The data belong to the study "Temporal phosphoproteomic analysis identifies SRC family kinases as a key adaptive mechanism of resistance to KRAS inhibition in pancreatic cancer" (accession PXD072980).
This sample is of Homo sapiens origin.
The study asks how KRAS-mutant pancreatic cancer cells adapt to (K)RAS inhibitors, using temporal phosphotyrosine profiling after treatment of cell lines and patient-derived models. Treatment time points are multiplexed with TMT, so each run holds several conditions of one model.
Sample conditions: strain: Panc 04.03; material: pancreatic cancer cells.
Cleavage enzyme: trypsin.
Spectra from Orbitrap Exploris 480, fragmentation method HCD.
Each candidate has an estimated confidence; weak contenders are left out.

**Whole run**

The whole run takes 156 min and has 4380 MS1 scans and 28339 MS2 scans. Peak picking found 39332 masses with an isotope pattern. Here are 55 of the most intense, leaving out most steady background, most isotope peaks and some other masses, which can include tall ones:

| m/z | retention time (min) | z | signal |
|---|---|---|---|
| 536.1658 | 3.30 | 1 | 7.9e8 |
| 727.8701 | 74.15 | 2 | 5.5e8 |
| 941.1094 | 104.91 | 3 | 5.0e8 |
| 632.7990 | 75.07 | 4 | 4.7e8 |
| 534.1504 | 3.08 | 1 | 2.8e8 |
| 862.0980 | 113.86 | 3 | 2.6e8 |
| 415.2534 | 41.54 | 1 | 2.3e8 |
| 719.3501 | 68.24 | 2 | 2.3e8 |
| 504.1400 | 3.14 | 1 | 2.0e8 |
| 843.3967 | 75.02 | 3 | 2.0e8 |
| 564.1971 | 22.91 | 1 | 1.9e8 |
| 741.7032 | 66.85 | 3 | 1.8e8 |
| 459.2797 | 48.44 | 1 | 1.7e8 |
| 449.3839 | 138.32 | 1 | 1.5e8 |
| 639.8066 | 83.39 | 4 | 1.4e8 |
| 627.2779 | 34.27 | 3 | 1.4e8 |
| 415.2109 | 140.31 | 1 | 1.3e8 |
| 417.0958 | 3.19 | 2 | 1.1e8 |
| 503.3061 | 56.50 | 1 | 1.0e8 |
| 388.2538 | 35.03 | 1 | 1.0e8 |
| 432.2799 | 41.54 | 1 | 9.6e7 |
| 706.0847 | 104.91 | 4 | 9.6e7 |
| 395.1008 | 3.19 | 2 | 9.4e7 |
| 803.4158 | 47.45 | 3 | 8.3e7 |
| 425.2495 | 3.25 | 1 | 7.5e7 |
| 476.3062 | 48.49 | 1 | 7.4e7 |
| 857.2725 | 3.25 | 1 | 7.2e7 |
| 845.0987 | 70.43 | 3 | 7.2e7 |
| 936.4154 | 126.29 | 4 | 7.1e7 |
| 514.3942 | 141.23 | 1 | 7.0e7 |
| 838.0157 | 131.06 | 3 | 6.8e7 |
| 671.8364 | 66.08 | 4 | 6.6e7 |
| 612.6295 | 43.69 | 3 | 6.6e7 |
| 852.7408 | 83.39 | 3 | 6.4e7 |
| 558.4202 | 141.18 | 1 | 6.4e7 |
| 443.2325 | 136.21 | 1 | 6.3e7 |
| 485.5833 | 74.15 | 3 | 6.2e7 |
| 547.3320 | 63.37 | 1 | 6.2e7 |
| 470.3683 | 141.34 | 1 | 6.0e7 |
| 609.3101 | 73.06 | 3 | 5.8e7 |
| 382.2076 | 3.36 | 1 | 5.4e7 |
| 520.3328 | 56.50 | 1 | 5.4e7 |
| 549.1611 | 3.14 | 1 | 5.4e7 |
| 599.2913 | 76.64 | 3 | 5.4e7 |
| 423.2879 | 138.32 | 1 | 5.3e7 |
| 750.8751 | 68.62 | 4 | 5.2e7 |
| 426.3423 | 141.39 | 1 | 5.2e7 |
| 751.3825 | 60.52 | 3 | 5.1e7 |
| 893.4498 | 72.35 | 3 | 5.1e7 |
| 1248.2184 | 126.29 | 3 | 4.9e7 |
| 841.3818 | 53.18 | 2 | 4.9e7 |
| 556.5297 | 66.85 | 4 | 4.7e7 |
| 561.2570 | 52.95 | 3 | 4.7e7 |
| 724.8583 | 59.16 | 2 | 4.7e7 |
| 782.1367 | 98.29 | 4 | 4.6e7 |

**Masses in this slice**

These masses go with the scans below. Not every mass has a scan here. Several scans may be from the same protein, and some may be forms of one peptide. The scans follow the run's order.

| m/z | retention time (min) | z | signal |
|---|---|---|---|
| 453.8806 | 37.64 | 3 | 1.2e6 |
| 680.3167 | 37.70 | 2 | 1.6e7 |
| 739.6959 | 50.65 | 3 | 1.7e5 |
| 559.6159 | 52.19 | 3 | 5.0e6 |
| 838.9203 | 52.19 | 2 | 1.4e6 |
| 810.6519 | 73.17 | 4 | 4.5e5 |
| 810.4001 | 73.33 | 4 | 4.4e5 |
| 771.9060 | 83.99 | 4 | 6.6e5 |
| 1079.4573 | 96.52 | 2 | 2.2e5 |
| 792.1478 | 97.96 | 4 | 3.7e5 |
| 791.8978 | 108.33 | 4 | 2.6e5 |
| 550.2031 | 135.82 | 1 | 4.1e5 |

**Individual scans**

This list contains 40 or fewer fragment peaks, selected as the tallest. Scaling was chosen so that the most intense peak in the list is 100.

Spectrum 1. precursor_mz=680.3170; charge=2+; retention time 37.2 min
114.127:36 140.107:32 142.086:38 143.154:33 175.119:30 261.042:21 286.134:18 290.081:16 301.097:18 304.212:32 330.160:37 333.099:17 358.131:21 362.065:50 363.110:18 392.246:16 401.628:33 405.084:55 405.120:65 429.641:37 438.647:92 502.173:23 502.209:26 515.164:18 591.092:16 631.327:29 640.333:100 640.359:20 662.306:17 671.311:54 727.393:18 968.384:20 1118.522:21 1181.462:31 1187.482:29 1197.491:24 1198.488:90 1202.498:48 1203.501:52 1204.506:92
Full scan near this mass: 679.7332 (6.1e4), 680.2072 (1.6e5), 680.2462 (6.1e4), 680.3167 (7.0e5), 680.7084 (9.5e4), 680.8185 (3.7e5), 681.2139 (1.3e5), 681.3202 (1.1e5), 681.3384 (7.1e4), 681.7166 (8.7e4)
Sequence: [+304.2071]-STFSTNY[+79.9663]R [good, 90%]
Protein: Keratin, type I cytoskeletal 18 (KRT18, P05783) (or a close relative)
Ion assignments: {"175.119": "y1", "968.384": "y7", "392.246": "b1", "640.359": "b3", "727.393": "b4", "515.164": "y3-NH3", "631.327": "parent-H3PO4++", "671.311": "parent-H2O++"}

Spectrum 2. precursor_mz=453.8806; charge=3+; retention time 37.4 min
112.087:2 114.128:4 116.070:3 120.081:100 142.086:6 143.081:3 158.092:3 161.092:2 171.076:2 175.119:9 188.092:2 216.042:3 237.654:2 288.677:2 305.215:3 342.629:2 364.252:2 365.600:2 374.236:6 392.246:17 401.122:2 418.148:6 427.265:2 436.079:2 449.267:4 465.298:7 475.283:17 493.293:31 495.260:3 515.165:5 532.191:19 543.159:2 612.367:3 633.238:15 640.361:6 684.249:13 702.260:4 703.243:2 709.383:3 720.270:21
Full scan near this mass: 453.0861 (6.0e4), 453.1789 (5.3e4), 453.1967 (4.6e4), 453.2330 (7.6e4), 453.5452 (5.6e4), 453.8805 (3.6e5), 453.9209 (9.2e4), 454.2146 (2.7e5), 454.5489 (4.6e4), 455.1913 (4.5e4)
The same neutral mass as scan 1, at another charge and at about the same time. Shared peaks include scan 1's b1, b3 and y1.
Sequence: [+304.2071]-STFSTNY[+79.9663]R [firm, 99%]
Protein: Keratin, type I cytoskeletal 18 (KRT18, P05783) (or a close relative)
Ion assignments: {"175.119": "y1", "418.148": "y2", "532.191": "y3", "633.238": "y4", "720.270": "y5", "392.246": "b1", "493.293": "b2", "640.361": "b3", "158.092": "y1-NH3", "401.122": "y2-NH3", "515.165": "y3-NH3", "702.260": "y5-H2O", "703.243": "y5-NH3", "475.283": "b2-H2O", "709.383": "b4-H2O", "364.252": "a1", "465.298": "a2", "612.367": "a3", "112.087": "imm. R-NH3", "120.081": "imm. F", "216.042": "imm. Y(ph)", "305.215": "tag ion"}

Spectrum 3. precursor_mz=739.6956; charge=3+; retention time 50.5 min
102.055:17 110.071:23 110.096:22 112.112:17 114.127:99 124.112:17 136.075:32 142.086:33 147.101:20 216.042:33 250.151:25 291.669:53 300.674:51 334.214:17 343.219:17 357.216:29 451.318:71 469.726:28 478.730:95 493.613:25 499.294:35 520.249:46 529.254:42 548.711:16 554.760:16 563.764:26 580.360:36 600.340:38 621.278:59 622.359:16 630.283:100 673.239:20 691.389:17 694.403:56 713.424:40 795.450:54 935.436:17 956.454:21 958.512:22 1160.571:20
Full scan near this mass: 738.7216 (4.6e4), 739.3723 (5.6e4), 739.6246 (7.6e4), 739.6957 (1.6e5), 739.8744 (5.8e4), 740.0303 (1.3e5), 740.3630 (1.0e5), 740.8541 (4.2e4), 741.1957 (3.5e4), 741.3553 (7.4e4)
Sequence: [+304.2071]-GHTLY[+79.9663]TSDYTNEK[+304.2071] [firm, 99%]
Protein: Rho GTPase-activating protein 12 (ARHGAP12, Q8IWW6)
Ion assignments: {"451.318": "y1", "580.360": "y2", "694.403": "y3", "795.450": "y4", "958.512": "y5", "1160.571": "y7", "499.294": "b2", "250.151": "b2++", "600.340": "b3", "300.674": "b3++", "713.424": "b4", "357.216": "b4++", "956.454": "b5", "478.730": "b5++", "529.254": "b6++", "630.283": "b8++", "291.669": "b3-H2O++", "469.726": "b5-H2O++", "520.249": "b6-H2O++", "563.764": "b7-H2O++", "621.278": "b8-H2O++", "102.055": "imm. E", "110.071": "imm. H", "136.075": "imm. Y", "216.042": "imm. Y(ph)"}

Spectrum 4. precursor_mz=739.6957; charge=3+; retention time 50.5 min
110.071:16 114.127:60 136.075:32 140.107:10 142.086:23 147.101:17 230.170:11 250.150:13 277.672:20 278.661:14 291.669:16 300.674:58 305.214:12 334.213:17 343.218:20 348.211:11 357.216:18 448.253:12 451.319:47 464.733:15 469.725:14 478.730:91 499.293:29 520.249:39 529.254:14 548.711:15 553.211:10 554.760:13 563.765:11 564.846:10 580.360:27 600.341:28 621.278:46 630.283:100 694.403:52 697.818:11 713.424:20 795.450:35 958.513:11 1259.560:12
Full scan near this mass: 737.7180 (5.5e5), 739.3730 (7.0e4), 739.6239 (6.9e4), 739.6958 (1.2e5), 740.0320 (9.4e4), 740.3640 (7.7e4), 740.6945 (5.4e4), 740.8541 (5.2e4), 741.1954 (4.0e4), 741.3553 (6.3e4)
The same precursor as scan 3 and at about the same time. Shared peaks include that scan's b5++, b6++, b8++, y1, y2, y3, y4 and y5.
Sequence: [+304.2071]-GHTLY[+79.9663]TSDYTNEK[+304.2071] [firm, 99%]
Protein: Rho GTPase-activating protein 12 (ARHGAP12, Q8IWW6)
Ion assignments: {"451.319": "y1", "580.360": "y2", "694.403": "y3", "795.450": "y4", "958.513": "y5", "499.293": "b2", "250.150": "b2++", "600.341": "b3", "300.674": "b3++", "713.424": "b4", "357.216": "b4++", "478.730": "b5++", "529.254": "b6++", "1259.560": "b8", "630.283": "b8++", "291.669": "b3-H2O++", "348.211": "b4-H2O++", "469.725": "b5-H2O++", "520.249": "b6-H2O++", "563.765": "b7-H2O++", "621.278": "b8-H2O++", "110.071": "imm. H", "136.075": "imm. Y", "305.214": "tag ion"}

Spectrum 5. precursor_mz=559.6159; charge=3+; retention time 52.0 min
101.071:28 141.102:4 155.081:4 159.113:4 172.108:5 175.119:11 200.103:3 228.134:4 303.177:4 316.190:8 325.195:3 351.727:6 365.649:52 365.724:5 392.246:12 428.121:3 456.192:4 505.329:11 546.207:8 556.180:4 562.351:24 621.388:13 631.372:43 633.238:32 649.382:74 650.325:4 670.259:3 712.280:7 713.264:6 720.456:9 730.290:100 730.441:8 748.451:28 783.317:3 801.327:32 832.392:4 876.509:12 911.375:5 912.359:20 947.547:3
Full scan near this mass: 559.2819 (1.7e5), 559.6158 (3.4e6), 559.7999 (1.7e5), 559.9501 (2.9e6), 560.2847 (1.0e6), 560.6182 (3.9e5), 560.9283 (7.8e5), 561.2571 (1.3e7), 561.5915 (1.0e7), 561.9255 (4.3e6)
Sequence: [+304.2071]-SLGSVQAPSY[+79.9663]GAR [firm, 99%]
Protein: Keratin, type I cytoskeletal 18 (KRT18, P05783) (or a close relative)
Ion assignments: {"175.119": "y1", "303.177": "y3", "546.207": "y4", "633.238": "y5", "730.290": "y6", "365.649": "y6++", "801.327": "y7", "392.246": "b1", "505.329": "b2", "562.351": "b3", "649.382": "b4", "748.451": "b5", "876.509": "b6", "947.547": "b7", "712.280": "y6-H2O", "713.264": "y6-NH3", "783.317": "y7-H2O", "911.375": "y8-H2O", "912.359": "y8-NH3", "456.192": "y8-H2O++", "631.372": "b4-H2O", "730.441": "b5-H2O", "621.388": "a4", "720.456": "a5", "172.108": "int(QA-CO)", "200.103": "int(QA)", "228.134": "int(VQ)", "428.121": "int(PSY[+79.9663])", "556.180": "int(PSY[+79.9663]GA)", "101.071": "imm. Q"}

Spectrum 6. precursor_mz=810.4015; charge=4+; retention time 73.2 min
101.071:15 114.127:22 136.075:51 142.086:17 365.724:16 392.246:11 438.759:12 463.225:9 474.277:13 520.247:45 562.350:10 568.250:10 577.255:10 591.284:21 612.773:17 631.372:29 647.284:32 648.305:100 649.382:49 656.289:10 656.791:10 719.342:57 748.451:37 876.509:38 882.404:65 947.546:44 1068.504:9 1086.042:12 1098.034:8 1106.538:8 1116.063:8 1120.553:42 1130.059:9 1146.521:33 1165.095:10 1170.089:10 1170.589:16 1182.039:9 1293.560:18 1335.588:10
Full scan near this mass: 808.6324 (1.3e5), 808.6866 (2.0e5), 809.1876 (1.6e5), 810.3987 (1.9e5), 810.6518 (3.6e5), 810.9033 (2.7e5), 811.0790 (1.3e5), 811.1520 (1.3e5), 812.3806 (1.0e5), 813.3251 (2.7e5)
Relative to scan 5, the neutral mass is about 1561.75 Da heavier. Shared peaks include scan 5's b1, b3, b4, b5, b6 and b7. Shifted by that mass, divided by the ion's charge: that scan's y6++ to 1146.521 (y24++ here).
Sequence: [+304.2071]-SLGSVQAPSY[+79.9663]GARPVSSAASVYAGAGGSGSR [fair, 70%]; or [+304.2071]-SLGSVQAPS[+79.9663]YGARPVSSAASVYAGAGGSGSR [speculative, 5%]; or [+304.2071]-SLGSVQAPSYGARPVSS[+79.9663]AASVYAGAGGSGSR [speculative, 5%]; or [+304.2071]-SLGSVQAPSYGARPVS[+79.9663]SAASVYAGAGGSGSR [speculative, 5%]
These differ only in where the modification sits.
Protein: Keratin, type I cytoskeletal 18 (KRT18, P05783) (or a close relative)
Ion assignments, taking the likeliest candidate: {"463.225": "y5", "520.247": "y6", "591.284": "y7", "648.305": "y8", "719.342": "y9", "882.404": "y10", "1068.504": "y12", "1146.521": "y24++", "1182.039": "y25++", "392.246": "b1", "562.350": "b3", "649.382": "b4", "748.451": "b5", "876.509": "b6", "947.546": "b7", "1086.042": "b19++", "631.372": "b4-H2O", "1120.553": "b20-H2O++", "1170.089": "b21-H2O++", "1170.589": "b21-NH3++", "101.071": "imm. Q", "136.075": "imm. Y"}

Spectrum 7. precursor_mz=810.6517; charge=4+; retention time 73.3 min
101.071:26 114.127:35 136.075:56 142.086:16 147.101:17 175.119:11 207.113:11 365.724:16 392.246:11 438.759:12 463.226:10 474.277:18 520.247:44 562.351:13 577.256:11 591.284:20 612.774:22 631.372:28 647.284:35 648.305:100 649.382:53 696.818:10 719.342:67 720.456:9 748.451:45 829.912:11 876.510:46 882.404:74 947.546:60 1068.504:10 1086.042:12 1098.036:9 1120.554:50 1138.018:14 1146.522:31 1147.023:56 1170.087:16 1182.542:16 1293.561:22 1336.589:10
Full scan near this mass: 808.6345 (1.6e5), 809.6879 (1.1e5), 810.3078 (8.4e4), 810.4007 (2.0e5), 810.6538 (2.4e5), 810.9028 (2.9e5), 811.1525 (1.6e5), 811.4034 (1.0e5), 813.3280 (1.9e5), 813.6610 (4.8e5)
Sequence: [+304.2071]-SLGSVQAPSY[+79.9663]GARPVSSAASVYAGAGGSGSR at M+1 [good, 90%]; or [+304.2071]-SLGSVQAPS[+79.9663]YGARPVSSAASVYAGAGGSGSR at M+1 [speculative, 5%]
These differ only in where the modification sits.
Protein: Keratin, type I cytoskeletal 18 (KRT18, P05783) (or a close relative)
Ion assignments, taking the likeliest candidate: {"175.119": "y1", "463.226": "y5", "520.247": "y6", "591.284": "y7", "648.305": "y8", "719.342": "y9", "882.404": "y10", "1068.504": "y12", "1146.522": "y24++", "392.246": "b1", "562.351": "b3", "649.382": "b4", "748.451": "b5", "876.510": "b6", "947.546": "b7", "829.912": "b13++", "1086.042": "b19++", "1138.018": "y24-NH3++", "631.372": "b4-H2O", "1120.554": "b20-H2O++", "1170.087": "b21-H2O++", "720.456": "a5", "101.071": "imm. Q", "136.075": "imm. Y", "1147.023": "y24++ iso1"}

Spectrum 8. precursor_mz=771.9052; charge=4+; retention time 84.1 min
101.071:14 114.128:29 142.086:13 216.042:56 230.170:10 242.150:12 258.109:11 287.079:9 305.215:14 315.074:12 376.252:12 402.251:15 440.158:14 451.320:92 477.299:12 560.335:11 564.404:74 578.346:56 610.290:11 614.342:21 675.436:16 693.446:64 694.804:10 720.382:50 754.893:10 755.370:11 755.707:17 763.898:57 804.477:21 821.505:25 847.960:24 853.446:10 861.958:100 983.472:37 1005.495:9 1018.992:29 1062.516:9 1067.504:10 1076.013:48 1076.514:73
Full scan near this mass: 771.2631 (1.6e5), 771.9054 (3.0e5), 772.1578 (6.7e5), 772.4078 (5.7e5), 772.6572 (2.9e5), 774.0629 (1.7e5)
Sequence: [+304.2071]-ATTPPNQGRPDSPVY[+79.9663]ANLQELK[+304.2071] [firm, 99%]
Protein: Rho GTPase-activating protein 12 (ARHGAP12, Q8IWW6)
Ion assignments: {"451.320": "y1", "564.404": "y2", "693.446": "y3", "821.505": "y4", "560.335": "y7++", "376.252": "b1", "477.299": "b2", "578.346": "b3", "614.342": "b9++", "720.382": "b11++", "763.898": "b12++", "861.958": "b14++", "983.472": "b15++", "1018.992": "b16++", "1076.013": "b17++", "675.436": "y3-H2O", "804.477": "y4-NH3", "402.251": "y4-H2O++", "754.893": "b12-H2O++", "853.446": "b14-NH3++", "1067.504": "b17-NH3++", "242.150": "int(LQ)", "258.109": "int(QE)", "287.079": "int(Y[+79.9663]A-CO)", "315.074": "int(Y[+79.9663]A)", "440.158": "int(PVY[+79.9663])", "101.071": "imm. Q", "216.042": "imm. Y(ph)", "305.215": "tag ion", "1076.514": "b17++ iso1"}

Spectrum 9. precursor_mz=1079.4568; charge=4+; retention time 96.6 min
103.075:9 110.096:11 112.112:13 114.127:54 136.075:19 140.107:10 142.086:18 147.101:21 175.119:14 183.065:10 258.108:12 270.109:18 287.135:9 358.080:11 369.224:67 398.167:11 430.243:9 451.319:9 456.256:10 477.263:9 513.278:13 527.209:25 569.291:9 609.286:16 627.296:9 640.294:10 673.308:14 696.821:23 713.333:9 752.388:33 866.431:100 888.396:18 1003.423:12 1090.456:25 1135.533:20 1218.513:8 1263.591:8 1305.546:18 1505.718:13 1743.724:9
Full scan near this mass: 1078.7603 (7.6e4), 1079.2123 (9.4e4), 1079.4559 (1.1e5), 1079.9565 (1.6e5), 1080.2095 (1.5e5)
Sequence: [+304.2071]-GDFQNPGDQELLSSEENY[+79.9663]YSTSYSQSDSQC[+57.0215]GSPPR at M+1 [tentative, 40%]; or [+304.2071]-GDFQNPGDQELLSSEENYY[+79.9663]STSYSQSDSQC[+57.0215]GSPPR at M+1 [speculative, 30%]; or [+304.2071]-GDFQNPGDQELLS[+79.9663]SEENYYSTSYSQSDSQC[+57.0215]GSPPR at M+1 [speculative, 10%]; or [+304.2071]-GDFQNPGDQELLSS[+79.9663]EENYYSTSYSQSDSQC[+57.0215]GSPPR at M+1 [speculative, 10%]
These differ only in where the modification sits.
Protein: Rho GTPase-activating protein 12 (ARHGAP12, Q8IWW6)
Ion assignments, taking the likeliest candidate: {"175.119": "y1", "369.224": "y3", "456.256": "y4", "513.278": "y5", "673.308": "y6", "888.396": "y8", "1003.423": "y9", "1090.456": "y10", "1218.513": "y11", "1305.546": "y12", "1743.724": "y16", "477.263": "b2", "752.388": "b4", "866.431": "b5", "1135.533": "b8", "1263.591": "b9", "1505.718": "b11", "258.108": "int(QE)", "270.109": "int(PGD)", "358.080": "int(NY[+79.9663])", "398.167": "int(PGDQ)", "527.209": "int(PGDQE)", "640.294": "int(PGDQEL)", "136.075": "imm. Y"}

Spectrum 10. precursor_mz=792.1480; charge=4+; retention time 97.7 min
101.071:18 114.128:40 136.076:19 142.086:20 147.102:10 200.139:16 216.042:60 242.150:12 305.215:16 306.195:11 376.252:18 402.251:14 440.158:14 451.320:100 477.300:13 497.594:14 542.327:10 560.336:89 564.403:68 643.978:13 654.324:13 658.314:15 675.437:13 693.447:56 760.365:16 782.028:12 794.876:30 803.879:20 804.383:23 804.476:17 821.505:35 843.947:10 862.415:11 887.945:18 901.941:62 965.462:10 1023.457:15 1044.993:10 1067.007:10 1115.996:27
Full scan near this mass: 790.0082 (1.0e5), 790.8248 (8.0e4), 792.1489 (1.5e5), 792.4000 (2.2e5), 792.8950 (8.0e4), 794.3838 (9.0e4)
Sequence: [+304.2071]-ATT[+79.9663]PPNQGRPDSPVY[+79.9663]ANLQELK[+304.2071] at M+1 [good, 90%]; or [+304.2071]-ATT[+79.9663]PPNQGRPDS[+79.9663]PVYANLQELK[+304.2071] at M+1 [speculative, 10%]
These differ only in where the modification sits.
Protein: Rho GTPase-activating protein 12 (ARHGAP12, Q8IWW6)
Ion assignments, taking the likeliest candidate: {"451.320": "y1", "564.403": "y2", "693.447": "y3", "821.505": "y4", "560.336": "y7++", "376.252": "b1", "477.300": "b2", "658.314": "b3", "654.324": "b9++", "760.365": "b11++", "803.879": "b12++", "901.941": "b14++", "1023.457": "b15++", "1115.996": "b17++", "675.437": "y3-H2O", "804.476": "y4-NH3", "402.251": "y4-H2O++", "794.876": "b12-H2O++", "1067.007": "b17-H3PO4++", "242.150": "int(LQ)", "440.158": "int(PVY[+79.9663])", "101.071": "imm. Q", "136.076": "imm. Y", "216.042": "imm. Y(ph)", "305.215": "tag ion", "804.383": "b12++ iso1"}

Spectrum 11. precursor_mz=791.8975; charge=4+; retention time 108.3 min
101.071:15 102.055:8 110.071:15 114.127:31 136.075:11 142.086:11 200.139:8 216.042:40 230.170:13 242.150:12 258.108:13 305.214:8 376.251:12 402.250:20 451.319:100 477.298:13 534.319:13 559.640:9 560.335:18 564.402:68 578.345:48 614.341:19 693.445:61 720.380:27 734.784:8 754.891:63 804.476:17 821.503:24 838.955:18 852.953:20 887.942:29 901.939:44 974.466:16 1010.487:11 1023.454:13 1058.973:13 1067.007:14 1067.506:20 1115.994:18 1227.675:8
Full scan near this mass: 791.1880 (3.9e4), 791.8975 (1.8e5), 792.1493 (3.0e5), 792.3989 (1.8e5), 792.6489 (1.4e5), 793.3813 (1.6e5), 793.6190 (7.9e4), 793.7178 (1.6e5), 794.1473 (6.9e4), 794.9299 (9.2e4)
Compared with scan 8, this peptide measures about 79.97 Da heavier. Recurring here: that scan's b3, b9++, b11++, y1, y2, y3, y4 and y7++. Shifted by that mass, divided by the ion's charge: that scan's b14++ to 901.939, b15++ to 1023.454, b16++ to 1058.973, b17++ to 1115.994.
Sequence: [+304.2071]-ATTPPNQGRPDS[+79.9663]PVY[+79.9663]ANLQELK[+304.2071] [firm, 99%]
Protein: Rho GTPase-activating protein 12 (ARHGAP12, Q8IWW6)
Ion assignments: {"451.319": "y1", "564.402": "y2", "693.445": "y3", "821.503": "y4", "560.335": "y7++", "376.251": "b1", "477.298": "b2", "578.345": "b3", "1227.675": "b9", "614.341": "b9++", "720.380": "b11++", "901.939": "b14++", "1023.454": "b15++", "1058.973": "b16++", "1115.994": "b17++", "804.476": "y4-NH3", "402.250": "y4-H2O++", "1067.506": "y15-NH3++", "754.891": "b12-H3PO4++", "852.953": "b14-H3PO4++", "974.466": "b15-H3PO4++", "1067.007": "b17-H3PO4++", "242.150": "int(LQ)", "258.108": "int(QE)", "101.071": "imm. Q", "102.055": "imm. E", "136.075": "imm. Y", "216.042": "imm. Y(ph)", "305.214": "tag ion"}

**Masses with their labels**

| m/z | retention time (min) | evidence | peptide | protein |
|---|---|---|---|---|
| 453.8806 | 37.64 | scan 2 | [+304.2071]-STFSTNY[+79.9663]R | KRT18 (or a close relative) |
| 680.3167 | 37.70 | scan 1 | [+304.2071]-STFSTNY[+79.9663]R | KRT18 (or a close relative) |
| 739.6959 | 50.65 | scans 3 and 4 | [+304.2071]-GHTLY[+79.9663]TSDYTNEK[+304.2071] | ARHGAP12 |
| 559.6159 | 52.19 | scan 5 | [+304.2071]-SLGSVQAPSY[+79.9663]GAR | KRT18 (or a close relative) |
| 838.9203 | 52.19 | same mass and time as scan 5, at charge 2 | [+304.2071]-SLGSVQAPSY[+79.9663]GAR | KRT18 (or a close relative) |
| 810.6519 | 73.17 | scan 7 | [+304.2071]-SLGSVQAPSY[+79.9663]GARPVSSAASVYAGAGGSGSR at M+1 (site uncertain) | KRT18 (or a close relative) |
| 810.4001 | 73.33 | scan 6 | [+304.2071]-SLGSVQAPSY[+79.9663]GARPVSSAASVYAGAGGSGSR (site uncertain) | KRT18 (or a close relative) |
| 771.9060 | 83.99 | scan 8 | [+304.2071]-ATTPPNQGRPDSPVY[+79.9663]ANLQELK[+304.2071] | ARHGAP12 |
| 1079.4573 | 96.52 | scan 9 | [+304.2071]-GDFQNPGDQELLSSEENY[+79.9663]YSTSYSQSDSQC[+57.0215]GSPPR at M+1 (site uncertain) | ARHGAP12 |
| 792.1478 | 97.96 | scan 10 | [+304.2071]-ATT[+79.9663]PPNQGRPDSPVY[+79.9663]ANLQELK[+304.2071] at M+1 (site uncertain) | ARHGAP12 |
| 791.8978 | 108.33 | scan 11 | [+304.2071]-ATTPPNQGRPDS[+79.9663]PVY[+79.9663]ANLQELK[+304.2071] | ARHGAP12 |
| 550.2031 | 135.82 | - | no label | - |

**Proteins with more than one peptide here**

- Scans 1, 2, 5, 6 and 7: 3 peptides of Keratin, type I cytoskeletal 18 (KRT18, P05783). These scans cover residues 7-45 of its 430 residues.
- Scans 3, 4, 8, 9, 10 and 11: 3 peptides of Rho GTPase-activating protein 12 (ARHGAP12, Q8IWW6). These scans cover residues 229-250, 307-341 and 351-363 of its 846 residues.